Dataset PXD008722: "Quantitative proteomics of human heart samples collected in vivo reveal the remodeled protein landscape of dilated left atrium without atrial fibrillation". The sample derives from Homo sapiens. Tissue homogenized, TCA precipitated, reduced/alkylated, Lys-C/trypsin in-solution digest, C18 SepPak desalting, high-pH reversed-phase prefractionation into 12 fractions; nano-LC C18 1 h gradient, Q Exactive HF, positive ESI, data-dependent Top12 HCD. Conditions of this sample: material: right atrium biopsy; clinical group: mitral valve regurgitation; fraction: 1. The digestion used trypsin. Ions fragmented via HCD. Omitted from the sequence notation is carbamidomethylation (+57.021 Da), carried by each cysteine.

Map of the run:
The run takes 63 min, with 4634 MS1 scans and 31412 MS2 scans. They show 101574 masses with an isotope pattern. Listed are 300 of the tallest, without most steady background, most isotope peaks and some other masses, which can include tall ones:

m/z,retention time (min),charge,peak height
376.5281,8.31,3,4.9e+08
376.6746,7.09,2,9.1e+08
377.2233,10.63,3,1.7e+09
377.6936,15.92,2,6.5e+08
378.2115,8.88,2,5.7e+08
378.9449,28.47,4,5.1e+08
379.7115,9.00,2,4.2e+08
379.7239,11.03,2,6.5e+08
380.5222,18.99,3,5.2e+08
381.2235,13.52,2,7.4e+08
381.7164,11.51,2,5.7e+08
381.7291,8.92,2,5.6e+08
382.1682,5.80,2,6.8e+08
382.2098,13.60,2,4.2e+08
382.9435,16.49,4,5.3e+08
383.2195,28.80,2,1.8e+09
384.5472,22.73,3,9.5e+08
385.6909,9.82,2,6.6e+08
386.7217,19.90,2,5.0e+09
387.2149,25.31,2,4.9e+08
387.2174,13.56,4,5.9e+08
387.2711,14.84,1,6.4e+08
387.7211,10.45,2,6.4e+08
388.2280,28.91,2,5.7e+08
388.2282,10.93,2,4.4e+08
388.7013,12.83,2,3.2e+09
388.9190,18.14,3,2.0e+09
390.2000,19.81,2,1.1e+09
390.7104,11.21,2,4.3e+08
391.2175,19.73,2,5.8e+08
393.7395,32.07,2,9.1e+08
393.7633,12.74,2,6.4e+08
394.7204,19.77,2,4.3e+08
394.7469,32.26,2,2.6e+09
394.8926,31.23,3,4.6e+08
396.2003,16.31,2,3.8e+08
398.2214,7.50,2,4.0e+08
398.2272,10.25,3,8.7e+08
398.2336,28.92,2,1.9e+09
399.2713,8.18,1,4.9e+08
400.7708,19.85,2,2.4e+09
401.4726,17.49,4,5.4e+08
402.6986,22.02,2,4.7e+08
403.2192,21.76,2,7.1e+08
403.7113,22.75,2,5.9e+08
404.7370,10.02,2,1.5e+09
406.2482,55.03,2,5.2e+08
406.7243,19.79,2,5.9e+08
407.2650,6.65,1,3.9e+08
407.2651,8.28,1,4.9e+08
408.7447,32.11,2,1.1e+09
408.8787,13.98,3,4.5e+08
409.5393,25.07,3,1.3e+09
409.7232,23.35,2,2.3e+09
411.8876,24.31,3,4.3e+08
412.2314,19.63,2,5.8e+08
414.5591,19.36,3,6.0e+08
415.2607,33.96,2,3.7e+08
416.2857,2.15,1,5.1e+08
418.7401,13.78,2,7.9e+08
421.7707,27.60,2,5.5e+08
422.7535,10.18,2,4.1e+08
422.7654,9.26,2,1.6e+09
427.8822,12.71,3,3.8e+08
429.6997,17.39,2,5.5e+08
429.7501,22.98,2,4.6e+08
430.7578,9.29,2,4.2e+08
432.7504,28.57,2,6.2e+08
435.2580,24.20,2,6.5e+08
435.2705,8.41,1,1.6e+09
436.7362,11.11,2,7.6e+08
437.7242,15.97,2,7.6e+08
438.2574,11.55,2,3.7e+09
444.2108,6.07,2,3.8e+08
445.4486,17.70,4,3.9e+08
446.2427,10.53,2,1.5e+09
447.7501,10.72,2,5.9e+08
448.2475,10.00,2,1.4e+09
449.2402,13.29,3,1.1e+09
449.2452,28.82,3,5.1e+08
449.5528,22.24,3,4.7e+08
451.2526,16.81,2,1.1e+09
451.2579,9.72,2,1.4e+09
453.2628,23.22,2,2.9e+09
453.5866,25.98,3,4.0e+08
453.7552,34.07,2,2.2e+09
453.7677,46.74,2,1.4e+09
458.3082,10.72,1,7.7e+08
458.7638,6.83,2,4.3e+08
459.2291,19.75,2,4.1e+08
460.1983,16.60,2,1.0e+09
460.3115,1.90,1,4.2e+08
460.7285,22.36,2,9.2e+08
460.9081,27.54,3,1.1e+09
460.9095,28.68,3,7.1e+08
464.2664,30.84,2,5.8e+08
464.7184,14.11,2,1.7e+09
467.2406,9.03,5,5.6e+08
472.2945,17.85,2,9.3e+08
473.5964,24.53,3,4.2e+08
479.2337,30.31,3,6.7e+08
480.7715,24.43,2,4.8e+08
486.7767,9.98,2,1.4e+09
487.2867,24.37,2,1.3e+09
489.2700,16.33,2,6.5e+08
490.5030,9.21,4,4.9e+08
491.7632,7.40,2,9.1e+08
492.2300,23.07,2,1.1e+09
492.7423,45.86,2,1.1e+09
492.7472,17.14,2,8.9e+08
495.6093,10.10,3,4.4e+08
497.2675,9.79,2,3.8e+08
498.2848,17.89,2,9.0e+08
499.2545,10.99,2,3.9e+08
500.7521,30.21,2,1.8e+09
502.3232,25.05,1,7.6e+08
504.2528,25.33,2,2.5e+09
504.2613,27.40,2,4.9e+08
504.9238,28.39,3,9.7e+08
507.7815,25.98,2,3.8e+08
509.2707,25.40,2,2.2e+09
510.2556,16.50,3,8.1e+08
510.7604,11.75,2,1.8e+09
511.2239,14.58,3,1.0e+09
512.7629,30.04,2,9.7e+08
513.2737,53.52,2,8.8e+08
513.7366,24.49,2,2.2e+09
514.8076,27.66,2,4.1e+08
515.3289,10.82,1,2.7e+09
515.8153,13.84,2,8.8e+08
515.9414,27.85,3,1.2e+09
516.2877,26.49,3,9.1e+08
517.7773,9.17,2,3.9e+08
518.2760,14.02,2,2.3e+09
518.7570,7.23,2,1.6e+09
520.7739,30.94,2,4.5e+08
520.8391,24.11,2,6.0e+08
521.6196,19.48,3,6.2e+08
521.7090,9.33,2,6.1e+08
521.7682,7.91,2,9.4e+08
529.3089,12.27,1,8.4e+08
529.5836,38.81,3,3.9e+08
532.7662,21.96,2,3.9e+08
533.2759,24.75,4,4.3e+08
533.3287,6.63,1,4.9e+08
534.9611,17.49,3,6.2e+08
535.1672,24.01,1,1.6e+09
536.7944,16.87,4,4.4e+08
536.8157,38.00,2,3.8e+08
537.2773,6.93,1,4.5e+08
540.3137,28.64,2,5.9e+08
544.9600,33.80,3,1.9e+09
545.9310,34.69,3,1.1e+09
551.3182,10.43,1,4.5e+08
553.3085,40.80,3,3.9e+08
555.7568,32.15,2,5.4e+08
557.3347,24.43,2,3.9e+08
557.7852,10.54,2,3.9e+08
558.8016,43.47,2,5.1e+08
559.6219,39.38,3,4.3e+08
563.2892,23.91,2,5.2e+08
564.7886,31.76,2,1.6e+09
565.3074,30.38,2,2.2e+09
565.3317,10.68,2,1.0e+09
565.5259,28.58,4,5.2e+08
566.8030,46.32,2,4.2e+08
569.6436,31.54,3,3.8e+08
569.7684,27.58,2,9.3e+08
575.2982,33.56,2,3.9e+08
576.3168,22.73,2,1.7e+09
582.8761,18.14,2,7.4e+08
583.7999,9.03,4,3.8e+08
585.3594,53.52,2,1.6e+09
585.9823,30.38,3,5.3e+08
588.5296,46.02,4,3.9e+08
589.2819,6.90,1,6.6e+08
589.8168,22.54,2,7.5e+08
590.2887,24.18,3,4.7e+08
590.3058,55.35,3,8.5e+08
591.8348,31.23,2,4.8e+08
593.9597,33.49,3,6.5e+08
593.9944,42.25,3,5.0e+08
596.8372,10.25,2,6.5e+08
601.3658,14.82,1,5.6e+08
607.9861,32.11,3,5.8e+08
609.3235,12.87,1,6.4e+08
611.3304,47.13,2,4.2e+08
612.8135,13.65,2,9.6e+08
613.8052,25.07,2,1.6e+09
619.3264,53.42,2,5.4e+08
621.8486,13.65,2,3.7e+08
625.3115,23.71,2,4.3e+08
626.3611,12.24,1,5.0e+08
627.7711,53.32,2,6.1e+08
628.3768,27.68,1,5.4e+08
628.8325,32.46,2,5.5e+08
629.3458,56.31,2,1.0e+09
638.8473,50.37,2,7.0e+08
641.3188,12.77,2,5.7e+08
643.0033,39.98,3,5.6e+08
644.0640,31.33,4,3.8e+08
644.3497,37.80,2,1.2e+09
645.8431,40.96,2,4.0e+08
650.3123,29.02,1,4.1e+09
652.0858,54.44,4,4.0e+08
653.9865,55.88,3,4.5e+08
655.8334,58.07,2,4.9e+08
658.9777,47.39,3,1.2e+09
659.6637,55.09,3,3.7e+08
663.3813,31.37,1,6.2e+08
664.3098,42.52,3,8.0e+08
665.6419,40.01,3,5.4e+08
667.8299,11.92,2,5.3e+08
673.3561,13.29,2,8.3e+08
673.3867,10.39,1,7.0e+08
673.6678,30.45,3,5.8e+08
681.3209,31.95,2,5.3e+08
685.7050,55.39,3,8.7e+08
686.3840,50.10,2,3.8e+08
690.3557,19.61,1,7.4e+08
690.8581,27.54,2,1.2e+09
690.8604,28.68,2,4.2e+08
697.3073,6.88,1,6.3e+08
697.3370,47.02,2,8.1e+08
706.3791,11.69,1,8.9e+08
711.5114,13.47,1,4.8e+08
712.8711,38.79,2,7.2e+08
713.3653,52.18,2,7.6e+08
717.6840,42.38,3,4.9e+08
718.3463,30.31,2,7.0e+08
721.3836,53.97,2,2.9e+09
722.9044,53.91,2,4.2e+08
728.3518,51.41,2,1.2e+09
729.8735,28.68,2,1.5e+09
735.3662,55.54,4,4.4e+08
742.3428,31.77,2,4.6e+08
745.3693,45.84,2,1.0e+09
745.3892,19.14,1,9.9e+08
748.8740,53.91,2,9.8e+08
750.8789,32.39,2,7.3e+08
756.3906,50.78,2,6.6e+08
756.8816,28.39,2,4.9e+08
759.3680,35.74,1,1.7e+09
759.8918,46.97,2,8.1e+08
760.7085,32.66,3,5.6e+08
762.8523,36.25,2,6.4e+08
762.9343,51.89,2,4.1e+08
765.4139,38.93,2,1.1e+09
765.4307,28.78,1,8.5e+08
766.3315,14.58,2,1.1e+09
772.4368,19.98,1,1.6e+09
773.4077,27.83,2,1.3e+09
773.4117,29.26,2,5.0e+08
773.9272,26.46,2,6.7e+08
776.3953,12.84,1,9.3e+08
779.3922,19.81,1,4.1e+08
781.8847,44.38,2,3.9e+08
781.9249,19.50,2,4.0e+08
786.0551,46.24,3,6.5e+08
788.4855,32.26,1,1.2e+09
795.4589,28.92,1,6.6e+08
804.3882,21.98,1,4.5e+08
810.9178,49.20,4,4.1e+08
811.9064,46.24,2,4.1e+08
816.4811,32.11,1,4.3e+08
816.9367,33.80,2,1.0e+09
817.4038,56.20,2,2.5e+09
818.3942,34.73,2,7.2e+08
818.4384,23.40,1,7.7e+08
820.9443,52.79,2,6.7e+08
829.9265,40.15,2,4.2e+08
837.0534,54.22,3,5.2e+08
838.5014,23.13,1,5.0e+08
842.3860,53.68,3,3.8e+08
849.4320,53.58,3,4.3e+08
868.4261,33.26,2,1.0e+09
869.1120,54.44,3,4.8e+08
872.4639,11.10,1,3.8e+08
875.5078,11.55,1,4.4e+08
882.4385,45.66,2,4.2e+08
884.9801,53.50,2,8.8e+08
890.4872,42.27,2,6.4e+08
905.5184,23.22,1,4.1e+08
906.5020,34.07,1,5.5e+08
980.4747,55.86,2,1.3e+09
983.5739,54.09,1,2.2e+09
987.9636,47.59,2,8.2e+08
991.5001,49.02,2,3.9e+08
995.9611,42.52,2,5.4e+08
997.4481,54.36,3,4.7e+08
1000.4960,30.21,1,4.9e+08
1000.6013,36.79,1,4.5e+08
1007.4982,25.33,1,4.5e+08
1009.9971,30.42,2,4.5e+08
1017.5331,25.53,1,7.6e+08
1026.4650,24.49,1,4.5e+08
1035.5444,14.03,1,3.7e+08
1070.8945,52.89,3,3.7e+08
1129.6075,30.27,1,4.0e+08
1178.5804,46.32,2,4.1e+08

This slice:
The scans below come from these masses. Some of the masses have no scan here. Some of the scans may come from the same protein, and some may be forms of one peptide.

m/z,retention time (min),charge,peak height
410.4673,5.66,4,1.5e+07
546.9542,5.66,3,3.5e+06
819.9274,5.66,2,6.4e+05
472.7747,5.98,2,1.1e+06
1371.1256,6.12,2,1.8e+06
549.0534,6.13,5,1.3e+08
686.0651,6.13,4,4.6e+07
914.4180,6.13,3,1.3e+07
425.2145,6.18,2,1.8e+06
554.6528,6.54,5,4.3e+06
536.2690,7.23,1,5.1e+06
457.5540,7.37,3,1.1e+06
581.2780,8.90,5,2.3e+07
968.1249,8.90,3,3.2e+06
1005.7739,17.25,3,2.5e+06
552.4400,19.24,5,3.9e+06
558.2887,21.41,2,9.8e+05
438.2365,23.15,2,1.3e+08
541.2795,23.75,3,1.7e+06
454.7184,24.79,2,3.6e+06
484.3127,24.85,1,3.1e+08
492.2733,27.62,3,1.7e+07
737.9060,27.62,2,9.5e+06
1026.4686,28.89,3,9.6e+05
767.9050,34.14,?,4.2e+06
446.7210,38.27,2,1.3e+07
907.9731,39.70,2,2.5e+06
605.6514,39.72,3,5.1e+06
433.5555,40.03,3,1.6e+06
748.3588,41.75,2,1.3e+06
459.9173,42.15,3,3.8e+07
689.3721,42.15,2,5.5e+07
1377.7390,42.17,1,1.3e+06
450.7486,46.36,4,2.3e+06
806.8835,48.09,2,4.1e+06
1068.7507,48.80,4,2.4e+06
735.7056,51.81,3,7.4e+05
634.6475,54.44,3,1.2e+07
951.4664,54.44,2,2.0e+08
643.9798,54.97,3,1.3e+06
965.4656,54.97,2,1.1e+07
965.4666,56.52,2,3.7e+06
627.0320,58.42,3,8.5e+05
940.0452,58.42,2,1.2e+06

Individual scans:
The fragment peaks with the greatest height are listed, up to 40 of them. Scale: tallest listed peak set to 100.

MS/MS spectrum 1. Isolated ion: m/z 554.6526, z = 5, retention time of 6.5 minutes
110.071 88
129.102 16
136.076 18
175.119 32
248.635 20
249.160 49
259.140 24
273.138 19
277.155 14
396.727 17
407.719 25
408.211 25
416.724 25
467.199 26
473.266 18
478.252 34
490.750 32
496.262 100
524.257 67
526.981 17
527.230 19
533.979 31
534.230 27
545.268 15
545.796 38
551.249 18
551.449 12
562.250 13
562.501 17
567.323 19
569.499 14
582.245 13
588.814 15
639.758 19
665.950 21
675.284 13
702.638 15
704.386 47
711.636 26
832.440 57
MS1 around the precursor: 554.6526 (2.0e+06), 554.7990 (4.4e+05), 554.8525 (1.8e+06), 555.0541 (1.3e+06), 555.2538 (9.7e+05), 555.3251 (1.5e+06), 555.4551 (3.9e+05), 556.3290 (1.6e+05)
Candidate sequences: {"GHRGHGSEDTEDS[Formyl]AEHRHHLPSHR": 0.35}
Ion assignments:
175.119,y1 +R
496.262,y4 +PSH
248.635,y4++
588.814,y9++
408.211,b4
545.268,b5 +H
273.138,b5++
467.199,b9++
582.245,b11++ +TE
639.758,b12++ +D
675.284,b18+++
478.252,y4-H2O
551.249,prec-NH3^5
110.071,immonium H
551.449,prec-NH3^5 isotope

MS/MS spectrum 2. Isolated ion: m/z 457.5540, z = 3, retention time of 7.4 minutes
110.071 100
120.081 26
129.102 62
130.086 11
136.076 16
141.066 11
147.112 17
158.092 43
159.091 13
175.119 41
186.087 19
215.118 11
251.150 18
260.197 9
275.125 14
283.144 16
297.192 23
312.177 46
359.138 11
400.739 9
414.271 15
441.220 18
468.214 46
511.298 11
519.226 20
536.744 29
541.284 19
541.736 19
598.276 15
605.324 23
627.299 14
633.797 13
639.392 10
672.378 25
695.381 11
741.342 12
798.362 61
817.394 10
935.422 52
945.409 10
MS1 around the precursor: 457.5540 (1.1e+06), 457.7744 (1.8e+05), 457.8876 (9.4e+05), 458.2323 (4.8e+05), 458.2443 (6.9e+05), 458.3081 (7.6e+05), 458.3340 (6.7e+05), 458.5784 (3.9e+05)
Candidate sequences: {"NAIHHGNWEHR": 0.99}
Ion assignments:
175.119,y1 +R
312.177,y2 +H
441.220,y3 +E
627.299,y4 +W
741.342,y5 +N
798.362,y6 +G
935.422,y7 +H
468.214,y7++
536.744,y8++ +H
186.087,b2 +NA
158.092,a2
251.150,internal-IH
275.125,internal-HH
110.071,immonium H
159.091,immonium W

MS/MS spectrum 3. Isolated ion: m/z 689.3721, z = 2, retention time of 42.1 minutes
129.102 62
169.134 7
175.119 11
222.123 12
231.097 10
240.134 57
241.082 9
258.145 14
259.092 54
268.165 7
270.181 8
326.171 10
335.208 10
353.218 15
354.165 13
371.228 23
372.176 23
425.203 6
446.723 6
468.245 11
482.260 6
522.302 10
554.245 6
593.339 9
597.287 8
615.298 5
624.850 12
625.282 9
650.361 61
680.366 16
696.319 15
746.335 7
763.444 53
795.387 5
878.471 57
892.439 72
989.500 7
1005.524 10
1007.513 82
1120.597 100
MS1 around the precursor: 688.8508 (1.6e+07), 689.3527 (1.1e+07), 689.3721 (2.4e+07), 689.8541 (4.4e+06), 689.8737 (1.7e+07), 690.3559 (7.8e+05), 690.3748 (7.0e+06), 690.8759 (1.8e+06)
Candidate sequences: {"EKLEDLGAALYR": 0.99}
Ion assignments:
175.119,y1 +R
522.302,y4 +ALY
593.339,y5 +A
650.361,y6 +G
763.444,y7 +L
878.471,y8 +D
1007.513,y9 +E
1120.597,y10 +L
624.850,y11++ +K
258.145,b2 +EK
371.228,b3 +L
615.298,b5 +ED
989.500,y9-H2O
240.134,b2-H2O
353.218,b3-H2O
482.260,b4-H2O
597.287,b5-H2O
680.366,prec-H2O++
Probably co-isolated: EEIIPVAAEYDK (2+), giving b2 259.092, b3 372.176, y3 425.203, y4 554.245, y5 625.282, y6 696.319, y7 795.387, y8 892.439, y9 1005.524

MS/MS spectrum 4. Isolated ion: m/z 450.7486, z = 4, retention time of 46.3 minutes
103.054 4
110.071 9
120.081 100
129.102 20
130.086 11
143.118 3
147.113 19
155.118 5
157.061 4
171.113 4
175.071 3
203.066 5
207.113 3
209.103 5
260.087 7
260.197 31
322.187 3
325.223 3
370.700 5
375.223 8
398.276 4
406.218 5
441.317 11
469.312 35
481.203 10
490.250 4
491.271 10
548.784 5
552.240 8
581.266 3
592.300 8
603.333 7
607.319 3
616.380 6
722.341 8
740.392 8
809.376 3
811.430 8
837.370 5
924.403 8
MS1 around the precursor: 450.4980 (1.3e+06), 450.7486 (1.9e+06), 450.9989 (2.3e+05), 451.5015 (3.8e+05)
Candidate sequences: unassigned

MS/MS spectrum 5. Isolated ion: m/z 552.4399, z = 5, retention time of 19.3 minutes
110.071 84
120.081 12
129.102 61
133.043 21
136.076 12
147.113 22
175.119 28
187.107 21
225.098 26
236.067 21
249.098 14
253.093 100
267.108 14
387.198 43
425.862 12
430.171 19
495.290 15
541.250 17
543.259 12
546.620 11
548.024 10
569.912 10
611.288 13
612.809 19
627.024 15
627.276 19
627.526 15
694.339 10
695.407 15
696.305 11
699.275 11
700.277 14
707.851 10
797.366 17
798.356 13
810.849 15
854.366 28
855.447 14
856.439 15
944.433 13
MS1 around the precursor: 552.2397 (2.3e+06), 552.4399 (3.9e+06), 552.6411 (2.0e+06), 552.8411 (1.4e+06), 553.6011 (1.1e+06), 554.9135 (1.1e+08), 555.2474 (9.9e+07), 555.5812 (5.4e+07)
Candidate sequences: {"DHPDENKDVSTEN[Deamidated]GHHFWSHPDR via the M+1 peak": 0.90}
Ion assignments:
175.119,y1 +R
387.198,y3 +PD
611.288,y5 +SH
797.366,y6 +W
944.433,y7 +F
541.250,y8++ +H
425.862,y10+++ +GH
810.849,y13++ +TEN[Deamidated]
854.366,y14++ +S
569.912,y14+++
253.093,b2 +DH
225.098,a2
187.107,internal-VS
110.071,immonium H
120.081,immonium F

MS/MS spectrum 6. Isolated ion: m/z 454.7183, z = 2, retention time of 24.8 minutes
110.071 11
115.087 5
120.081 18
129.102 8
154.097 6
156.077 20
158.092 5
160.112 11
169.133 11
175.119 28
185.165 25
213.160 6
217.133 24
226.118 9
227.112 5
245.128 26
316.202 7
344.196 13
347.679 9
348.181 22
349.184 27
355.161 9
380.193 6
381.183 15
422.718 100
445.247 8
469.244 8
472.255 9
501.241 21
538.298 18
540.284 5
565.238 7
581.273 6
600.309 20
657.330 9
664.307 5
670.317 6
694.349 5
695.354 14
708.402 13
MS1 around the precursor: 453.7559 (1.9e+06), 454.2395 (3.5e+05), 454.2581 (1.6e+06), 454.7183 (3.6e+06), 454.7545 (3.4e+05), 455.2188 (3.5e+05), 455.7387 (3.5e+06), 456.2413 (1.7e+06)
Candidate sequences: {"KNTQM[Oxidation]DR": 0.75, "FVPQDM[Oxidation]R": 0.15}
The evidence is split between these peptides.
Ion assignments (top candidate):
175.119,y1 +R
565.238,y4 +QM[Oxidation]D
344.196,b3 +KNT
472.255,b4 +Q
158.092,y1-NH3
501.241,y4-CH4SO
226.118,b2-NH3
670.317,b6-CH4SO
316.202,a3
422.718,prec-CH4SO++

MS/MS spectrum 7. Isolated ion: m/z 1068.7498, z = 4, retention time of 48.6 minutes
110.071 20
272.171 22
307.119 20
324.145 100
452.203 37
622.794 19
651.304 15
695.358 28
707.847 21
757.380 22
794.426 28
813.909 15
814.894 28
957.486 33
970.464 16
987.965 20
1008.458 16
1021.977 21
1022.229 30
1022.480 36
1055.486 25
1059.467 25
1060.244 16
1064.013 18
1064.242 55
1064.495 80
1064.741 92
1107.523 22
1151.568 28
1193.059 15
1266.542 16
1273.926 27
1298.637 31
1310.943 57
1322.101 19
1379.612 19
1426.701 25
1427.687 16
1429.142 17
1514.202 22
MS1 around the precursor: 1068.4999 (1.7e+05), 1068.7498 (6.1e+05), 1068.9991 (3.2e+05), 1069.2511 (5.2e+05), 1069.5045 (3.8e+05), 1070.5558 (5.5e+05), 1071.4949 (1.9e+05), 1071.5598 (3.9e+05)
Candidate sequences: {"WHQGPQHVHHGLVDEEEEEEEITVQFGHYVASHQPR via the M+1 peak": 0.99}
Ion assignments:
272.171,y2 +PR
695.358,y6
794.426,y7 +V
957.486,y8 +Y
1151.568,y10 +GH
1298.637,y11 +F
1426.701,y12 +Q
813.909,y14++ +TV
1064.013,y18++
1193.059,y20++ +EE
1322.101,y22++ +EE
1379.612,y23++ +D
1429.142,y24++ +V
1514.202,y26++ +GL
1055.486,y27+++ +H
1273.926,y33+++
1021.977,y35++++ +HQ
324.145,b2 +WH
452.203,b3 +Q
970.464,b8
1107.523,b9 +H
622.794,b10++ +H
651.304,b11++ +G
707.847,b12++ +L
757.380,b13++ +V
814.894,b14++ +D
1008.458,b17++ +EEE
1266.542,b21++
1064.242,prec-NH3++++
110.071,immonium H
1022.229,y35++++ isotope
1022.480,y35++++ 2nd isotope
1064.495,prec-NH3++++ isotope
1064.741,prec-NH3++++ 2nd isotope

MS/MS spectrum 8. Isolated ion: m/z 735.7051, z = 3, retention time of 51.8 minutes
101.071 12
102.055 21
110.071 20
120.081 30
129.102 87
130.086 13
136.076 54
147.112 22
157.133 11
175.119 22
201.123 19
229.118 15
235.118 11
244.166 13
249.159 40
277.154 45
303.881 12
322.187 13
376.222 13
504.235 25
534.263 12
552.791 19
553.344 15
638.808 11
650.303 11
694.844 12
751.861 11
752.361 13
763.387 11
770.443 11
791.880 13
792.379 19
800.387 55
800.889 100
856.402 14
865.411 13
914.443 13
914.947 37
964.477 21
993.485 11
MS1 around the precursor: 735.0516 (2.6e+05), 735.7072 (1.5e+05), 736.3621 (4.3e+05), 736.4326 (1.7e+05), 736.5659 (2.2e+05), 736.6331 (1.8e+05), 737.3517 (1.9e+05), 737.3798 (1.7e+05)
Candidate sequences: {"YLVVEPPEGDGALCLVCRR via the M+2 peak": 0.90}
Ion assignments:
175.119,y1 +R
552.791,y9++
638.808,y11++ +GD
751.861,y13++ +PE
800.387,y14++ +P
914.443,y16++ +VE
277.154,b2 +YL
376.222,b3 +V
791.880,y14-NH3++
856.402,y15-NH3++
249.159,a2
102.055,immonium E
136.076,immonium Y
752.361,y13++ isotope
792.379,y14-NH3++ isotope
800.889,y14++ isotope
914.947,y16++ isotope

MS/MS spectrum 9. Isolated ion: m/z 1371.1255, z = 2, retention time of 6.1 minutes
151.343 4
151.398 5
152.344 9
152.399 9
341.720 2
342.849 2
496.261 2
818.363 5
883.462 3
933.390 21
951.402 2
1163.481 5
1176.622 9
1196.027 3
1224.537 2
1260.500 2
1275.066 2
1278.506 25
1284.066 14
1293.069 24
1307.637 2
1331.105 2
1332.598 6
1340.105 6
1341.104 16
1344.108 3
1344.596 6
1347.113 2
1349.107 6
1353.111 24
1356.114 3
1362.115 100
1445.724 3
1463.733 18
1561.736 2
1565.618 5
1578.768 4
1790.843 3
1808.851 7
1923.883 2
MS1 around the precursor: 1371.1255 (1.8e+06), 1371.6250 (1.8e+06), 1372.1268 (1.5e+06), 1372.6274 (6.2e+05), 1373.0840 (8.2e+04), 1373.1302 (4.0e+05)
Candidate sequences: {"GHRGHGSEDTEDSAEHRHHLPSHR": 0.90}
Ion assignments:
496.261,y4
883.462,y7 +HHL
1176.622,y9 +HR
1463.733,y12 +SAE
1578.768,y13 +D
1808.851,y15 +TE
1923.883,y16 +D
1196.027,y21++
818.363,b8
933.390,b9 +D
1163.481,b11 +TE
1278.506,b12 +D
1565.618,b15 +SAE
1284.066,b23++
1445.724,y12-H2O
1561.736,y13-NH3
1790.843,y15-H2O
1260.500,b12-H2O
1275.066,b23-H2O++
1362.115,prec-H2O++

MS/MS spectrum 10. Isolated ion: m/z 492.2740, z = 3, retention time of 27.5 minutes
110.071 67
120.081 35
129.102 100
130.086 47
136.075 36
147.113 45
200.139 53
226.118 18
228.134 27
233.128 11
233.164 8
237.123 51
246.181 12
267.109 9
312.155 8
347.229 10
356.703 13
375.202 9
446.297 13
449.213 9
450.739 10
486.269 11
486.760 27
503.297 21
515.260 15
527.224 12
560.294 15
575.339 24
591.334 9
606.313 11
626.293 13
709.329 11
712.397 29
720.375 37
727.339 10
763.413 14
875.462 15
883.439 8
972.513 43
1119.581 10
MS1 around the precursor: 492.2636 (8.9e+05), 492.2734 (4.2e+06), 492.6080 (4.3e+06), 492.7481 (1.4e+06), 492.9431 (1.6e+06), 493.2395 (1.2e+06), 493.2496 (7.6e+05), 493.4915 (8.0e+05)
Candidate sequences: {"KNIFPYHEVTVK": 0.99}
Ion assignments:
147.113,y1 +K
246.181,y2 +V
347.229,y3 +T
446.297,y4 +V
575.339,y5 +E
712.397,y6 +H
356.703,y6++
875.462,y7 +Y
972.513,y8 +P
486.760,y8++
1119.581,y9 +F
560.294,y9++
503.297,b4
763.413,b6 +PY
450.739,b7++ +H
515.260,b8++ +E
129.102,y1-H2O
130.086,y1-NH3
226.118,b2-NH3
883.439,b7-NH3
606.313,b10-H2O++
486.269,prec-H2O+++
200.139,internal-NI-CO
228.134,internal-NI
267.109,internal-HE
375.202,internal-NIF
527.224,internal-PYHE
626.293,internal-PYHEV
727.339,internal-PYHEVT
110.071,immonium H
120.081,immonium F
136.075,immonium Y

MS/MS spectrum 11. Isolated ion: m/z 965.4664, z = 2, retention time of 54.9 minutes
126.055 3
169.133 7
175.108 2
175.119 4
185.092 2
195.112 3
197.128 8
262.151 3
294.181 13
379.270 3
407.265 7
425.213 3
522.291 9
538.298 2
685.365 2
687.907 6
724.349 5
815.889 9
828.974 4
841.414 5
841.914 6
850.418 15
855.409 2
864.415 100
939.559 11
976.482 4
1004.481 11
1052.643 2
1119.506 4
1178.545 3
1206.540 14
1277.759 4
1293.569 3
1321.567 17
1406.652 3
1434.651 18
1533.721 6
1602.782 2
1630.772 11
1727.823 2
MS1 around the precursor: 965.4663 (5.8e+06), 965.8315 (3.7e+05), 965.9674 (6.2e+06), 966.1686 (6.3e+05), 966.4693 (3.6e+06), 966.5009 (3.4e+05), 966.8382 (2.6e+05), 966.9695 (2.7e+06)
Candidate sequences: {"TTPPVLDSDGS[Formyl]FFLYSR": 0.85}
Ion assignments:
175.119,y1 +R
262.151,y2 +S
425.213,y3 +Y
538.298,y4 +L
685.365,y5 +F
1004.481,y8 +GS[Formyl]F
1119.506,y9 +D
1206.540,y10 +S
1321.567,y11 +D
1434.651,y12 +L
1533.721,y13 +V
1630.772,y14 +P
815.889,y14++
1727.823,y15 +P
864.415,y15++
855.409,y15-H2O++
185.092,b2-H2O
175.108,a2
169.133,internal-PV-CO
195.112,internal-PP
197.128,internal-PV
294.181,internal-PPV
407.265,internal-PPVL
522.291,internal-PPVLD

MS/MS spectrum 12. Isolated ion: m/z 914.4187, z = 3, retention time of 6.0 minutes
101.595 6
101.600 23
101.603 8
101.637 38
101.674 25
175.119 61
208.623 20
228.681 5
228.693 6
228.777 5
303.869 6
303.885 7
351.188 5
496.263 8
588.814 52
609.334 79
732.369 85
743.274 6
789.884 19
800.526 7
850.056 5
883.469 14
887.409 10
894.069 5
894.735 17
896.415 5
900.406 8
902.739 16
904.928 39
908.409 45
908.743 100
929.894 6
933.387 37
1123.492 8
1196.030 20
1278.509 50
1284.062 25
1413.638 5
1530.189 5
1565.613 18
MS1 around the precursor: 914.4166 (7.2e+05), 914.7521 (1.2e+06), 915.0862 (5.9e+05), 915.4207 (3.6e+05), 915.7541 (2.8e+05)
Same neutral mass as scan 9, in a different charge state and at about the same time. The peaks in common include that scan's b9, b12, b15, b23++, y4, y7 and y21++.
Candidate sequences: {"GHRGHGSEDTEDSAEHRHHLPSHR": 0.90}
Ion assignments:
175.119,y1 +R
496.263,y4 +PSH
883.469,y7 +HHL
588.814,y9++ +HR
732.369,y12++ +SAE
789.884,y13++ +D
904.928,y15++ +TE
1196.030,y21++
351.188,b3 +GHR
933.387,b9
1278.509,b12 +TED
1565.613,b15 +SAE
929.894,b17++ +HR
1123.492,b20++ +HHL
1284.062,b23++ +PSH
896.415,y15-NH3++
908.409,prec-H2O+++
908.743,prec-NH3+++

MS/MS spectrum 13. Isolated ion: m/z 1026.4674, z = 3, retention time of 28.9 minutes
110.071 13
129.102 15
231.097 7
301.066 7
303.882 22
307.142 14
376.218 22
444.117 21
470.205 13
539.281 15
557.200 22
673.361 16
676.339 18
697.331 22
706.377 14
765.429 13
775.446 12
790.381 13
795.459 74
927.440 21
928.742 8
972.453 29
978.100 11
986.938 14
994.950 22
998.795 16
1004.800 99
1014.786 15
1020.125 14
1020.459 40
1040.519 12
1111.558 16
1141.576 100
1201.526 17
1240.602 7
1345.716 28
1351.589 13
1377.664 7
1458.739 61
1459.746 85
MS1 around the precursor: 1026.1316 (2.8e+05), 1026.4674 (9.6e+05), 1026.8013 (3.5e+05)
Candidate sequences: {"SRW[Dioxidation]QEGNVFSCSVMHEALHNHYTQK": 0.20, "SRWQEGNVFSCSVM[Dioxidation]HEALHNHYTQK": 0.20}
Localization is not certain.
Ion assignments (top candidate):
376.218,y3 +TQK
539.281,y4 +Y
676.339,y5 +H
790.381,y6 +N
927.440,y7 +H
1040.519,y8 +L
1111.558,y9 +A
1240.602,y10 +E
1377.664,y11 +H
1201.526,b20++
1351.589,b22++ +HY
129.102,y1-H2O
1020.459,prec-H2O+++
110.071,immonium H

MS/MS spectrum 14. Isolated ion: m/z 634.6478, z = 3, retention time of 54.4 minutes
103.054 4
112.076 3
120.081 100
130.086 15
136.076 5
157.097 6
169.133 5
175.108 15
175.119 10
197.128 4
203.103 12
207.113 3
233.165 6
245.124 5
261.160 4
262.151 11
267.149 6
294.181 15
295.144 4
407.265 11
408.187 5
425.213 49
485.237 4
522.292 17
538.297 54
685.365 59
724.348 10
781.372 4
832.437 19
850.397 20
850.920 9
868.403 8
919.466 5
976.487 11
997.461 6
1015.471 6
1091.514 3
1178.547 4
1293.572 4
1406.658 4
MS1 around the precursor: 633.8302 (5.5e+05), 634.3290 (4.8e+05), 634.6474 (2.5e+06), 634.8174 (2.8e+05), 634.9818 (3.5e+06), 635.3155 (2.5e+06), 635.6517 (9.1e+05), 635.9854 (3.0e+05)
Compared with scan 11, this peptide measures about 28.00 Da lighter. Recurring here: that scan's y1, y2, y3, y4 and y5. Shifted by that mass: that scan's y8 to 976.487, y9 to 1091.514, y10 to 1178.547, y11 to 1293.572, y12 to 1406.658.
Candidate sequences: {"TTPPVLDSDGSFFLYSR": 0.99}
Ion assignments:
175.119,y1 +R
262.151,y2 +S
425.213,y3 +Y
538.297,y4 +L
685.365,y5 +F
832.437,y6 +F
919.466,y7 +S
976.487,y8 +G
1091.514,y9 +D
1178.547,y10 +S
1293.572,y11 +D
1406.658,y12 +L
203.103,b2 +TT
245.124,y2-NH3
408.187,y3-NH3
175.108,a2
169.133,internal-PV-CO
197.128,internal-PV
233.165,internal-FL-CO
261.160,internal-FL
267.149,internal-FF-CO
294.181,internal-PPV
295.144,internal-FF
407.265,internal-PPVL
522.292,internal-PPVLD
120.081,immonium F
136.076,immonium Y

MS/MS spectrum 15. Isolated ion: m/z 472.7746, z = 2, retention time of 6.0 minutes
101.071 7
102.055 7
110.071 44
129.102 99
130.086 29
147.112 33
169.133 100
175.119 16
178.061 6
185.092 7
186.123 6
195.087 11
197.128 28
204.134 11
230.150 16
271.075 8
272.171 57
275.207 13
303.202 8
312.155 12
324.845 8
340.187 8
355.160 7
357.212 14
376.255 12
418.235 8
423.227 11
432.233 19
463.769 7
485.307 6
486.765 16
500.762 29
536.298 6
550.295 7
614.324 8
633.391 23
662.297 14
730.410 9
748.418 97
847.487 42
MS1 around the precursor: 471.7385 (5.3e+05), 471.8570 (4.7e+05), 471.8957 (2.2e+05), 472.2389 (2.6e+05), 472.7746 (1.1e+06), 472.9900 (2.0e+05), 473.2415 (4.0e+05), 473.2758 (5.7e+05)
Candidate sequences: {"PVDGTVTKK": 0.99}
Ion assignments:
147.112,y1 +K
275.207,y2 +K
376.255,y3 +T
633.391,y6 +GTV
748.418,y7 +D
847.487,y8 +V
197.128,b2 +PV
312.155,b3 +D
129.102,y1-H2O
130.086,y1-NH3
730.410,y7-H2O
169.133,a2
463.769,prec-H2O++
230.150,internal-TK

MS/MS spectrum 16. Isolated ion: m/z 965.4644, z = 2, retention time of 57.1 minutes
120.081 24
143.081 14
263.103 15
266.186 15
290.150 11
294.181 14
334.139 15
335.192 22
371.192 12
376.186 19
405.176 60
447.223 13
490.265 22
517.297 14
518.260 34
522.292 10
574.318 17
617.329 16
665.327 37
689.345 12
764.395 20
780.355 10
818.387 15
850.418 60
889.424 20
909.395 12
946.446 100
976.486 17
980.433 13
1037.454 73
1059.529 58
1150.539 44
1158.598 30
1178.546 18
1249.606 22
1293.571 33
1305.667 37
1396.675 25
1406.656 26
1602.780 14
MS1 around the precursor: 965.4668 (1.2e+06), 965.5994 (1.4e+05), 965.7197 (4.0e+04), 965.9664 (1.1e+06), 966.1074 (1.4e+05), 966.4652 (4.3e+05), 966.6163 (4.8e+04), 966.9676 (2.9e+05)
Candidate sequences: {"TT[Formyl]PPVLDSDGSFFLYSR": 0.15, "T[Formyl]TPPVLDSDGSFFLYSR": 0.15, "[Formyl]-TTPPVLDSDGSFFLYSR": 0.10}
Localization is not certain.
Ion assignments (top candidate):
976.486,y8
1178.546,y10 +SD
1293.571,y11 +D
1406.656,y12 +L
1602.780,y14 +PV
850.418,y15++ +P
120.081,immonium F

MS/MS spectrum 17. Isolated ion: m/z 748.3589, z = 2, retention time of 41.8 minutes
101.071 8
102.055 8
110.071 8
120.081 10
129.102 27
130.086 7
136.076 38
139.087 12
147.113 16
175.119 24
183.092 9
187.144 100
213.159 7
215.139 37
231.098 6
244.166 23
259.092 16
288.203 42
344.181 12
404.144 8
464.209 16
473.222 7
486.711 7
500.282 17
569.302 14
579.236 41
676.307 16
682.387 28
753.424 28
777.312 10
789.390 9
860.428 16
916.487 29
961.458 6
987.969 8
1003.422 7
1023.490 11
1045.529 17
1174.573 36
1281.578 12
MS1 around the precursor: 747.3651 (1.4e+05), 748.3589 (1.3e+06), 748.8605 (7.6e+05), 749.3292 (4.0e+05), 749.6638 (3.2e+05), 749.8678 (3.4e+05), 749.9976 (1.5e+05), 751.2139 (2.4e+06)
Candidate sequences: {"TIEEYAICP[Oxidation]DLR": 0.70}
Ion assignments:
175.119,y1 +R
288.203,y2 +L
676.307,y5 +CP[Oxidation]D
789.390,y6 +I
860.428,y7 +A
1023.490,y8 +Y
1281.578,y10 +EE
215.139,b2 +TI
344.181,b3 +E
473.222,b4 +E
187.144,a2
231.098,internal-EE-CO
259.092,internal-EE
102.055,immonium E
136.076,immonium Y

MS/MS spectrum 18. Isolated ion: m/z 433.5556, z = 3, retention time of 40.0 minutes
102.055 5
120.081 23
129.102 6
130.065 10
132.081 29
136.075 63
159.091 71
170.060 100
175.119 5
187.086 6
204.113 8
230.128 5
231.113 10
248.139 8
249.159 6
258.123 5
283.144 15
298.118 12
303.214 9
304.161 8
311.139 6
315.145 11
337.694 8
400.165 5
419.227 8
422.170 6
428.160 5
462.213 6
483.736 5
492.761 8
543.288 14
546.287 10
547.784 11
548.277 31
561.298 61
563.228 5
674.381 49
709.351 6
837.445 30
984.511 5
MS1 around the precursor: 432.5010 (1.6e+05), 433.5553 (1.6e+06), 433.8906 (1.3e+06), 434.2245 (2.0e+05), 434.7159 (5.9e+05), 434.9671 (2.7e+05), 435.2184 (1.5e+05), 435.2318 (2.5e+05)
Candidate sequences: {"WQFYLEERK": 0.99}
Ion assignments:
303.214,y2 +RK
561.298,y4 +EE
674.381,y5 +L
337.694,y5++
837.445,y6 +Y
419.227,y6++
984.511,y7 +F
492.761,y7++
315.145,b2 +WQ
462.213,b3 +F
129.102,y1-H2O
543.288,y4-H2O
547.784,y8-H2O++
548.277,y8-NH3++
298.118,b2-NH3
283.144,internal-FY-CO
311.139,internal-FY
102.055,immonium E
120.081,immonium F
136.075,immonium Y
159.091,immonium W

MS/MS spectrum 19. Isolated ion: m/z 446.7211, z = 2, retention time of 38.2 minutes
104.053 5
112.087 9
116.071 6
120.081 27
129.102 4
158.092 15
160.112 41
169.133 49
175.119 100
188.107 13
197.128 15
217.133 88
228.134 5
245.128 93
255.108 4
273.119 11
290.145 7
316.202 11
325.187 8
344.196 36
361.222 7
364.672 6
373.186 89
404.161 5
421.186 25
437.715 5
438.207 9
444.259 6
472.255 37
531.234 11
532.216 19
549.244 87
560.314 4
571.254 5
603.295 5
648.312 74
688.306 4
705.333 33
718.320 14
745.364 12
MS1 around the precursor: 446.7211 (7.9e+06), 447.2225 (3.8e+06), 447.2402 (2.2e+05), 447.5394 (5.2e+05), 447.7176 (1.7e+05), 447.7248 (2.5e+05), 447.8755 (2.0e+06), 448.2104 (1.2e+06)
Candidate sequences: {"VSREMDR": 0.60}
Ion assignments:
175.119,y1 +R
290.145,y2 +D
421.186,y3 +M
472.255,b4
603.295,b5 +M
718.320,b6 +D
158.092,y1-NH3
273.119,y2-NH3
404.161,y3-NH3
532.216,y4-H2O
444.259,a4
437.715,prec-H2O++
438.207,prec-NH3++
373.186,internal-SRE
104.053,immonium M
112.087,immonium R-NH3

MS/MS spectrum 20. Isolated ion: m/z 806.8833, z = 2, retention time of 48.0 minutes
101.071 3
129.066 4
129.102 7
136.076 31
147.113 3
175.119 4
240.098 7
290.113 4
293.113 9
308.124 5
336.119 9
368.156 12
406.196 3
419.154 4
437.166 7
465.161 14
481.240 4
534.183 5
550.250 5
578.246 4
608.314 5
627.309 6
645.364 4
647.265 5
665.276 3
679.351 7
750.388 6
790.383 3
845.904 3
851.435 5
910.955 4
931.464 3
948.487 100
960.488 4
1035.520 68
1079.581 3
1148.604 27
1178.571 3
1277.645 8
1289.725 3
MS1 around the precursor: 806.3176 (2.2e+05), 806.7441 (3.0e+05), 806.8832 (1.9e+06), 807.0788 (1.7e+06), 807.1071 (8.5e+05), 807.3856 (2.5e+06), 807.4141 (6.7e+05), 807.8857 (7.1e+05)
Candidate sequences: {"N[Deamidated]GYELSPTAAANFTR": 0.98}
Ion assignments:
175.119,y1 +R
608.314,y5
679.351,y6 +A
750.388,y7 +A
851.435,y8 +T
948.487,y9 +P
1035.520,y10 +S
1148.604,y11 +L
1277.645,y12 +E
336.119,b3 +N[Deamidated]GY
465.161,b4 +E
578.246,b5 +L
665.276,b6 +S
931.464,y9-NH3
647.265,b6-H2O
308.124,a3
437.166,a4
550.250,a5
293.113,internal-YE
406.196,internal-YEL
136.076,immonium Y

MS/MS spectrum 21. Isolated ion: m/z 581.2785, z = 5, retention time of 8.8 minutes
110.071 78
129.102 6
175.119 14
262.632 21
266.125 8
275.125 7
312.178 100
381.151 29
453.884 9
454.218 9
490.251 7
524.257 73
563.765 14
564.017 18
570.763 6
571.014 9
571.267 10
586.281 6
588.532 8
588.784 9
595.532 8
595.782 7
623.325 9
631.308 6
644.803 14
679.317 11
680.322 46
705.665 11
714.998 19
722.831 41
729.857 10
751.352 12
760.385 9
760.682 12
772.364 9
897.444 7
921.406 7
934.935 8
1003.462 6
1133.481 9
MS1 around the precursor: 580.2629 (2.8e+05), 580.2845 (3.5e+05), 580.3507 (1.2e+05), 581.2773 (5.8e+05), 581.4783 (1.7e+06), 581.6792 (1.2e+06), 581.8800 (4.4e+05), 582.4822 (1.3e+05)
Candidate sequences: {"HQDHRKEEVEAVSGEHHHHVPDHR": 0.99}
Ion assignments:
175.119,y1 +R
312.178,y2 +H
524.257,y4 +PD
262.632,y4++
623.325,y5 +V
760.385,y6 +H
897.444,y7 +H
586.281,y9++ +HH
679.317,y11++ +GE
722.831,y12++ +S
772.364,y13++ +V
266.125,b2 +HQ
381.151,b3 +D
644.803,b10++
680.322,b11++ +A
453.884,b11+++
729.857,b12++ +V
934.935,b16++
1003.462,b17++ +H
714.998,b18+++ +H
760.682,b19+++ +H
275.125,internal-HH
110.071,immonium H
454.218,b11+++ isotope

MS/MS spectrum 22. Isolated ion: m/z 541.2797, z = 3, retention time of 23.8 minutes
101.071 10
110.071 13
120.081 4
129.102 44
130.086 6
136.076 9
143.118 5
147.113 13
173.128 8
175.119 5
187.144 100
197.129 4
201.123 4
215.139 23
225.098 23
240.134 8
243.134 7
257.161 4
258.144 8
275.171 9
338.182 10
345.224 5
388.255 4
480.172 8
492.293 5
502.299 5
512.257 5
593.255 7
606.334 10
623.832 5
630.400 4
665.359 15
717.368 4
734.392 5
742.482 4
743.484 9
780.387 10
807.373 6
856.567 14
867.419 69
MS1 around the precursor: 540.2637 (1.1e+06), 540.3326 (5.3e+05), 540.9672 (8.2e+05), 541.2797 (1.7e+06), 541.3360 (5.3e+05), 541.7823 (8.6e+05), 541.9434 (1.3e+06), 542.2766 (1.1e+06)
Candidate sequences: {"GKEKPTDMQNFGLR via the M+1 peak": 0.90}
Ion assignments:
175.119,y1 +R
345.224,y3 +GL
492.293,y4 +F
606.334,y5 +N
734.392,y6 +Q
717.368,y6-NH3
101.071,immonium Q
120.081,immonium F

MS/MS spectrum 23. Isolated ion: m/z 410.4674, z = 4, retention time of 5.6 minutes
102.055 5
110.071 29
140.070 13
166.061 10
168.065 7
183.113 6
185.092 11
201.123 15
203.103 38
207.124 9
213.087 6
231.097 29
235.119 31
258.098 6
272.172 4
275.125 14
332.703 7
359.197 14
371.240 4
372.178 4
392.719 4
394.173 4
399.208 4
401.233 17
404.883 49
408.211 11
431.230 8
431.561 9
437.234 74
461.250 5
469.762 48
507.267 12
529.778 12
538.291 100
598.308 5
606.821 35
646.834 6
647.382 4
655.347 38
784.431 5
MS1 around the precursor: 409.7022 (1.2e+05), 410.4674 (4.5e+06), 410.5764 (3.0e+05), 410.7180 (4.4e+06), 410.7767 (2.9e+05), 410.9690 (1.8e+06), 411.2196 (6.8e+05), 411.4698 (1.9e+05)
Candidate sequences: {"TEVPHHHHHRVPR": 0.99}
Ion assignments:
272.172,y2 +PR
371.240,y3 +V
332.703,y5++ +HR
401.233,y6++ +H
469.762,y7++ +H
538.291,y8++ +H
359.197,y8+++
606.821,y9++ +H
404.883,y9+++
655.347,y10++ +P
437.234,y10+++
231.097,b2 +TE
784.431,y6-NH3
392.719,y6-NH3++
461.250,y7-NH3++
529.778,y8-NH3++
598.308,y9-NH3++
646.834,y10-NH3++
213.087,b2-H2O
203.103,a2
207.124,internal-PH-CO
235.119,internal-PH
275.125,internal-HH
372.178,internal-PHH
102.055,immonium E
110.071,immonium H

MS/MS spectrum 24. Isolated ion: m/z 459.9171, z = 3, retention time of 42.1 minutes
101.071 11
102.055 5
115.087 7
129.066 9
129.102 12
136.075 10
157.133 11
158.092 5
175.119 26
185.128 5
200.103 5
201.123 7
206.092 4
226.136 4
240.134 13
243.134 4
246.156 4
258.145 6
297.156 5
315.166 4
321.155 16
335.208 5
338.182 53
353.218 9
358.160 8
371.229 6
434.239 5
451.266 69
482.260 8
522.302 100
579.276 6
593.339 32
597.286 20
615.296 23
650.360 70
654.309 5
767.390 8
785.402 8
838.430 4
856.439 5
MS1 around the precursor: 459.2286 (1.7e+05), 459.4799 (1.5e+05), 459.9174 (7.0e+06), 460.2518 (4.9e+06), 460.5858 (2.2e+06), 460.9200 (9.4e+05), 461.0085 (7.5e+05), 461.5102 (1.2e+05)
Same neutral mass as scan 3, in a different charge state and at about the same time. Shared peaks include that scan's b2, b3, b5, y1, y4, y5 and y6.
Candidate sequences: {"EKLEDLGAALYR": 0.99}
Ion assignments:
175.119,y1 +R
338.182,y2 +Y
451.266,y3 +L
226.136,y3++
522.302,y4 +A
593.339,y5 +A
650.360,y6 +G
258.145,b2 +EK
371.229,b3 +L
615.296,b5 +ED
785.402,b7 +LG
856.439,b8 +A
158.092,y1-NH3
321.155,y2-NH3
434.239,y3-NH3
240.134,b2-H2O
353.218,b3-H2O
482.260,b4-H2O
597.286,b5-H2O
767.390,b7-H2O
838.430,b8-H2O
102.055,a1
101.071,internal-GA-CO
129.066,internal-GA
157.133,internal-AL-CO
185.128,internal-AL
200.103,internal-GAA
243.134,internal-LE
358.160,internal-LED
136.075,immonium Y

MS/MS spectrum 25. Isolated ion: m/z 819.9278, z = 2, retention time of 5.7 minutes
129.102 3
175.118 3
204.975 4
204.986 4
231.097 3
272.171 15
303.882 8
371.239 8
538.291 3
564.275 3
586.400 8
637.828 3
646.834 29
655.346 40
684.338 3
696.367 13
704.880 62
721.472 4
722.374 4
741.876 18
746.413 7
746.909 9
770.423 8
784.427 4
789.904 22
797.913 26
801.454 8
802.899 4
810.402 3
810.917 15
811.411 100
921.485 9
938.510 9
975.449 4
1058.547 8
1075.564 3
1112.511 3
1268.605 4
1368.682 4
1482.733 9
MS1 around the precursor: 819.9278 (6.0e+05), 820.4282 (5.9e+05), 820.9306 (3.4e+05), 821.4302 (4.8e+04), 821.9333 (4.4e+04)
The same neutral mass as scan 23, at another charge and at about the same time. The peaks in common include scan 23's b2, y2, y3, y8++ and y10++.
Candidate sequences: {"TEVPHHHHHRVPR": 0.99}
Ion assignments:
175.118,y1 +R
272.171,y2 +P
371.239,y3 +V
801.454,y6 +HHR
938.510,y7 +H
1075.564,y8 +H
538.291,y8++
655.346,y10++ +PH
704.880,y11++ +V
231.097,b2 +TE
564.275,b5 +VPH
975.449,b8 +HHH
1112.511,b9 +H
1268.605,b10 +R
684.338,b11++ +V
784.427,y6-NH3
921.485,y7-NH3
1058.547,y8-NH3
646.834,y10-NH3++
696.367,y11-NH3++
810.917,prec-H2O++
811.411,prec-NH3++

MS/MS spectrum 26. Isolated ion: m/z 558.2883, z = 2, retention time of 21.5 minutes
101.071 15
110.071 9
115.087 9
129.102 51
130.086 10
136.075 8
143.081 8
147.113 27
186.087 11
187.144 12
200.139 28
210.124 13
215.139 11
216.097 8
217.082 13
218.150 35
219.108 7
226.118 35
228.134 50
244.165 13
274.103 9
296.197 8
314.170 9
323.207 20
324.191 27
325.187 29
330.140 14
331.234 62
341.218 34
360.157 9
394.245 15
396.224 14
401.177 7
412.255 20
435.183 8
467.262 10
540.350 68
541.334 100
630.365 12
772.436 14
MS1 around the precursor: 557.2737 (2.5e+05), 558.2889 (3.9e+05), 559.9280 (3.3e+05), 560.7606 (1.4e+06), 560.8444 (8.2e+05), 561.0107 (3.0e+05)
Candidate sequences: {"LTPQVAASGGQS": 0.60}
Ion assignments:
435.183,y5
215.139,b2 +LT
216.097,y2-H2O
217.082,y2-NH3
274.103,y3-NH3
330.140,y4-H2O
187.144,a2
101.071,immonium Q

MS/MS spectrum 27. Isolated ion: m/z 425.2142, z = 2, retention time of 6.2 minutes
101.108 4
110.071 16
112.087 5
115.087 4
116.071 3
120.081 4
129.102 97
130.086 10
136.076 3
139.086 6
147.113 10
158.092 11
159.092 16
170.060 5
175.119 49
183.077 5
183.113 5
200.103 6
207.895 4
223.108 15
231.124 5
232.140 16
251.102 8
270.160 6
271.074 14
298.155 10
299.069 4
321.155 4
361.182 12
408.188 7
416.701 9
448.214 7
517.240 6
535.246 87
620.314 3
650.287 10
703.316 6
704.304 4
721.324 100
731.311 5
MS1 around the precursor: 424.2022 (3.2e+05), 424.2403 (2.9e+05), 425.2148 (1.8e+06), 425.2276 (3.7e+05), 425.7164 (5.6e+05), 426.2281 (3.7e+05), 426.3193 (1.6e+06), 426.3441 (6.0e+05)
Candidate sequences: {"KWSSEGR": 0.99}
Ion assignments:
175.119,y1 +R
232.140,y2 +G
361.182,y3 +E
448.214,y4 +S
535.246,y5 +S
721.324,y6 +W
158.092,y1-NH3
517.240,y5-H2O
703.316,y6-H2O
704.304,y6-NH3
298.155,b2-NH3
101.108,a1
416.701,prec-NH3++
112.087,immonium R-NH3
159.092,immonium W

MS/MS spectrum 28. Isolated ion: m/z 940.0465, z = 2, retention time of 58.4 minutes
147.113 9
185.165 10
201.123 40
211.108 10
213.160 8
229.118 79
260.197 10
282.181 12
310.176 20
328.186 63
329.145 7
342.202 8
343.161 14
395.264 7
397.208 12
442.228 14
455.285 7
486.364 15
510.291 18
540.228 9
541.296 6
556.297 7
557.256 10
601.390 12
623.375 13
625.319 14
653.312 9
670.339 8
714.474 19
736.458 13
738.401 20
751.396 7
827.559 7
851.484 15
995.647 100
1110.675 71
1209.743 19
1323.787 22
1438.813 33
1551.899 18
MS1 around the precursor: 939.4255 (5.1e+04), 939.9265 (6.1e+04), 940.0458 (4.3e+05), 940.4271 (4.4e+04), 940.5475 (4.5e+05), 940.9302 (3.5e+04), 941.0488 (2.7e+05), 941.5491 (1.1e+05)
Candidate sequences: {"EVVLDNVDPAILDLIIK": 0.99}
Ion assignments:
147.113,y1 +K
260.197,y2 +I
486.364,y4 +LI
601.390,y5 +D
714.474,y6 +L
827.559,y7 +I
995.647,y9 +PA
1110.675,y10 +D
1209.743,y11 +V
1323.787,y12 +N
1438.813,y13 +D
1551.899,y14 +L
229.118,b2 +EV
328.186,b3 +V
556.297,b5 +LD
670.339,b6 +N
211.108,b2-H2O
310.176,b3-H2O
653.312,b6-NH3
751.396,b7-H2O
201.123,a2
185.165,internal-VL-CO
213.160,internal-VL
282.181,internal-PAI
329.145,internal-DNV
342.202,internal-ILD
343.161,internal-LDN
395.264,internal-PAIL
397.208,internal-DPAI
442.228,internal-VLDN
455.285,internal-ILDL
510.291,internal-PAILD
623.375,internal-PAILDL

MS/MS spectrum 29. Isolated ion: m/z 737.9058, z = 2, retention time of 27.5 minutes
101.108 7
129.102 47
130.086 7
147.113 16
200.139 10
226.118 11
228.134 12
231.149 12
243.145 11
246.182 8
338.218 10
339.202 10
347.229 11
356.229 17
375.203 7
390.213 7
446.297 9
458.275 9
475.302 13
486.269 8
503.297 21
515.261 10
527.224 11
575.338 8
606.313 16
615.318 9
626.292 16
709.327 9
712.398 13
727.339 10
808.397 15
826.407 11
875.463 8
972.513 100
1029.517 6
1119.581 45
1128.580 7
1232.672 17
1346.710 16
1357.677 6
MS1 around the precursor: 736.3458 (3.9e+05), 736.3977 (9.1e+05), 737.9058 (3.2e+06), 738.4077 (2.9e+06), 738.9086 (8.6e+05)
The same neutral mass as scan 10, in a different charge state and at about the same time. Shared peaks include scan 10's y2, y3, y4, y5, y6, y7, y8 and y9.
Candidate sequences: {"KNIFPYHEVTVK": 0.99}
Ion assignments:
147.113,y1 +K
246.182,y2 +V
347.229,y3 +T
446.297,y4 +V
575.338,y5 +E
712.398,y6 +H
875.463,y7 +Y
972.513,y8 +P
1119.581,y9 +F
1232.672,y10 +I
1346.710,y11 +N
243.145,b2 +KN
356.229,b3 +I
503.297,b4 +F
1029.517,b8
515.261,b8++
1128.580,b9 +V
615.318,b10++ +T
129.102,y1-H2O
130.086,y1-NH3
226.118,b2-NH3
338.218,b3-H2O
339.202,b3-NH3
486.269,b4-NH3
606.313,b10-H2O++
101.108,a1
475.302,a4
200.139,internal-NI-CO
228.134,internal-NI
375.203,internal-NIF
527.224,internal-PYHE
626.292,internal-PYHEV
727.339,internal-PYHEVT

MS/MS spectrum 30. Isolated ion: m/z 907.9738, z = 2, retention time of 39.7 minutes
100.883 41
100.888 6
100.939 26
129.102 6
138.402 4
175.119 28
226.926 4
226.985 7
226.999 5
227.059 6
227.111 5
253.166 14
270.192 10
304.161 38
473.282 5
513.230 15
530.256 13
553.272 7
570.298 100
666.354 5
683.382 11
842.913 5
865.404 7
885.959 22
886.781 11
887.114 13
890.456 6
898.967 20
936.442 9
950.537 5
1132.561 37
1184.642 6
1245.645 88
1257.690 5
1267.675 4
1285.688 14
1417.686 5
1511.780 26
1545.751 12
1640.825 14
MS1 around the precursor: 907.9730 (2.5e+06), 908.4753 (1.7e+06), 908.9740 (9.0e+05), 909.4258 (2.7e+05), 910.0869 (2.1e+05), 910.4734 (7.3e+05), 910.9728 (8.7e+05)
Candidate sequences: {"LRQGDLPVASFTPEER": 0.99}
Ion assignments:
175.119,y1 +R
304.161,y2 +E
530.256,y4 +PE
865.404,y7 +SFT
936.442,y8 +A
1132.561,y10 +PV
1245.645,y11 +L
1417.686,y13 +GD
1545.751,y14 +Q
270.192,b2 +LR
570.298,b5 +QGD
683.382,b6 +L
950.537,b9 +PVA
1184.642,b11 +SF
1285.688,b12 +T
1511.780,b14 +PE
1640.825,b15 +E
513.230,y4-NH3
842.913,y15-NH3++
253.166,b2-NH3
553.272,b5-NH3
666.354,b6-NH3
1267.675,b12-H2O
1257.690,a12
898.967,prec-H2O++

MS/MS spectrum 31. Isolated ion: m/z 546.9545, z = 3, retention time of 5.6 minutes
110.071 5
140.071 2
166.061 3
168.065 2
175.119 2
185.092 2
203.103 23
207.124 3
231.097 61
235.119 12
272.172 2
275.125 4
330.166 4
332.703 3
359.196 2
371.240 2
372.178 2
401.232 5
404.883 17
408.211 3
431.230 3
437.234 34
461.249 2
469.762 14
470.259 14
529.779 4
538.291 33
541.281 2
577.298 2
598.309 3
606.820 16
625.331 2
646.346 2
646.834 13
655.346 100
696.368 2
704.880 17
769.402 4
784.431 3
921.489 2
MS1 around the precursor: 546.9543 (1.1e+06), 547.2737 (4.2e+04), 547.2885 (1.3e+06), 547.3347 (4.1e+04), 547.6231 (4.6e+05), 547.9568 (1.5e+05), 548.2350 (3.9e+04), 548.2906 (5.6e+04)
The same neutral mass as scan 25, in a different charge state and at about the same time. Recurring here: scan 25's b2, y1, y2, y3, y8++, y10++ and y11++.
Candidate sequences: {"TEVPHHHHHRVPR": 0.99}
Ion assignments:
175.119,y1 +R
272.172,y2 +P
371.240,y3 +V
332.703,y5++ +HR
401.232,y6++ +H
469.762,y7++ +H
538.291,y8++ +H
606.820,y9++ +H
655.346,y10++ +P
437.234,y10+++
704.880,y11++ +V
470.259,y11+++
769.402,y12++ +E
231.097,b2 +TE
330.166,b3 +V
784.431,y6-NH3
921.489,y7-NH3
461.249,y7-NH3++
529.779,y8-NH3++
598.309,y9-NH3++
646.834,y10-NH3++
696.368,y11-NH3++
203.103,a2
541.281,prec-NH3+++
207.124,internal-PH-CO
235.119,internal-PH
275.125,internal-HH
372.178,internal-PHH
110.071,immonium H

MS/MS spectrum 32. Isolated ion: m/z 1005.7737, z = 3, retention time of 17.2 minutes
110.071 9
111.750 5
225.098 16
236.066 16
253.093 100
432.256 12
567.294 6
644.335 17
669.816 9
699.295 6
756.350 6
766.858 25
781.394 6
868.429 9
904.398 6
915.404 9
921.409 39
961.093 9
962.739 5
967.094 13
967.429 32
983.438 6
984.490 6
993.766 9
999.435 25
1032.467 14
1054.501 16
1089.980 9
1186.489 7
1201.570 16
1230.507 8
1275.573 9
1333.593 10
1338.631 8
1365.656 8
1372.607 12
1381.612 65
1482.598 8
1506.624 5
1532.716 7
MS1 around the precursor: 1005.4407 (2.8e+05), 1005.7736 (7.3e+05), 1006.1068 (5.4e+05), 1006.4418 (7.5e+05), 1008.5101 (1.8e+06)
Candidate sequences: {"DHPDENKDVSTEN[Deamidated]GHHFWSHPDREK via the M+1 peak": 0.90}
Ion assignments:
432.256,y3 +REK
644.335,y5 +PD
781.394,y6 +H
868.429,y7 +S
1054.501,y8 +W
1201.570,y9 +F
1338.631,y10 +H
669.816,y10++
1532.716,y12 +GH
766.858,y12++
1032.467,y17++
1089.980,y18++ +D
1275.573,y21++ +ENK
1381.612,y23++ +PD
921.409,y23+++
967.094,y24+++ +H
253.093,b2 +DH
1482.598,b13
1372.607,y23-H2O++
225.098,a2
999.435,prec-H2O+++
699.295,internal-PDENKD
110.071,immonium H
967.429,y24+++ isotope

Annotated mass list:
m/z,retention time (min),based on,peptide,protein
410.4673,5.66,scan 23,TEVPHHHHHRVPR,HRC
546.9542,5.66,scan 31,TEVPHHHHHRVPR,HRC
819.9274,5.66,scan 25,TEVPHHHHHRVPR,HRC
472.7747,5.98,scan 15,PVDGTVTKK,PGM5
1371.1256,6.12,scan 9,GHRGHGSEDTEDSAEHRHHLPSHR,HRC
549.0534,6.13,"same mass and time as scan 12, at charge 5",GHRGHGSEDTEDSAEHRHHLPSHR,HRC
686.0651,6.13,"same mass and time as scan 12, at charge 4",GHRGHGSEDTEDSAEHRHHLPSHR,HRC
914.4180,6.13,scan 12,GHRGHGSEDTEDSAEHRHHLPSHR,HRC
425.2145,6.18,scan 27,KWSSEGR,ADPRHL1
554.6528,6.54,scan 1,GHRGHGSEDTEDS[Formyl]AEHRHHLPSHR (only a guess),"HRC, if the peptide is right"
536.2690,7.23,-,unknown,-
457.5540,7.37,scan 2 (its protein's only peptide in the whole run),NAIHHGNWEHR,GANC (rests on one peptide)
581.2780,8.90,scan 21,HQDHRKEEVEAVSGEHHHHVPDHR,HRC
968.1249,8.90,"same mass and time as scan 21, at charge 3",HQDHRKEEVEAVSGEHHHHVPDHR,HRC
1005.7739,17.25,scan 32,DHPDENKDVSTEN[Deamidated]GHHFWSHPDREK via the M+1 peak,HRC
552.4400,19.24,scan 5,DHPDENKDVSTEN[Deamidated]GHHFWSHPDR via the M+1 peak,HRC
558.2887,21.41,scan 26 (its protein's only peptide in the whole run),LTPQVAASGGQS (uncertain),"PPP2R5B, if the peptide is right (rests on one peptide)"
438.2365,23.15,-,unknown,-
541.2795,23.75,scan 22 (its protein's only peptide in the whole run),GKEKPTDMQNFGLR via the M+1 peak,SMARCC2 (or a close relative) (rests on one peptide)
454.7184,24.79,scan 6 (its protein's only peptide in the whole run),KNTQM[Oxidation]DR (uncertain),"AACS, if the peptide is right (rests on one peptide)"
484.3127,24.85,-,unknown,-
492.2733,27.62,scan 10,KNIFPYHEVTVK,AGL
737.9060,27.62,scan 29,KNIFPYHEVTVK,AGL
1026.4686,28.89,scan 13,SRW[Dioxidation]QEGNVFSCSVMHEALHNHYTQK (only a guess),"IGHG4, if the peptide is right"
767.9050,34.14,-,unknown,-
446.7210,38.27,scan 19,VSREMDR (uncertain),-
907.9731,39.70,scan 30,LRQGDLPVASFTPEER,EPM2AIP1
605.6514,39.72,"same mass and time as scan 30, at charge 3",LRQGDLPVASFTPEER,EPM2AIP1
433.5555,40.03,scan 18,WQFYLEERK,ADPRHL1
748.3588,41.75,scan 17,TIEEYAICP[Oxidation]DLR (uncertain),"PGM5, if the peptide is right"
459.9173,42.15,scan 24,EKLEDLGAALYR,ADPRHL1
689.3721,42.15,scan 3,EKLEDLGAALYR,ADPRHL1
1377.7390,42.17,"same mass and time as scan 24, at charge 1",EKLEDLGAALYR,ADPRHL1
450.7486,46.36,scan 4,unknown,-
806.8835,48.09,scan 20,N[Deamidated]GYELSPTAAANFTR,PSMB2
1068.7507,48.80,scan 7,WHQGPQHVHHGLVDEEEEEEEITVQFGHYVASHQPR via the M+1 peak,HRC
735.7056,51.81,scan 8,YLVVEPPEGDGALCLVCRR via the M+2 peak,EPM2AIP1
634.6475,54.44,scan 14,TTPPVLDSDGSFFLYSR,IGHG4
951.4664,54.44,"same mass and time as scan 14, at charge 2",TTPPVLDSDGSFFLYSR,IGHG4
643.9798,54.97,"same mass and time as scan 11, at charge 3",TTPPVLDSDGS[Formyl]FFLYSR,IGHG4
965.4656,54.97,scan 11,TTPPVLDSDGS[Formyl]FFLYSR,IGHG4
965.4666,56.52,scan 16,TT[Formyl]PPVLDSDGSFFLYSR (only a guess),"IGHG4, if the peptide is right"
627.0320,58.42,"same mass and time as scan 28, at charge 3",EVVLDNVDPAILDLIIK,KLHL41
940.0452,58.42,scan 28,EVVLDNVDPAILDLIIK,KLHL41

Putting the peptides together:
- Scans 3, 18, 24 and 27: 3 peptides of Inactive ADP-ribosyltransferase ARH2 (ADPRHL1, Q8NDY3). These scans cover residues 228-236, 262-268 and 337-348 of its 354 residues.
- Scans 5, 7, 9, 12, 21, 23, 25, 31 and 32: 6 peptides of Sarcoplasmic reticulum histidine-rich calcium-binding protein (HRC, P23327). These scans cover residues 66-90, 133-156, 321-344, 362-397 and 412-424 of its 699 residues. Scan 1 may belong here too.
- Scans 8 and 30: 2 peptides of EPM2A-interacting protein 1 (EPM2AIP1, Q7L775). These scans cover residues 26-44 and 81-96 of its 607 residues.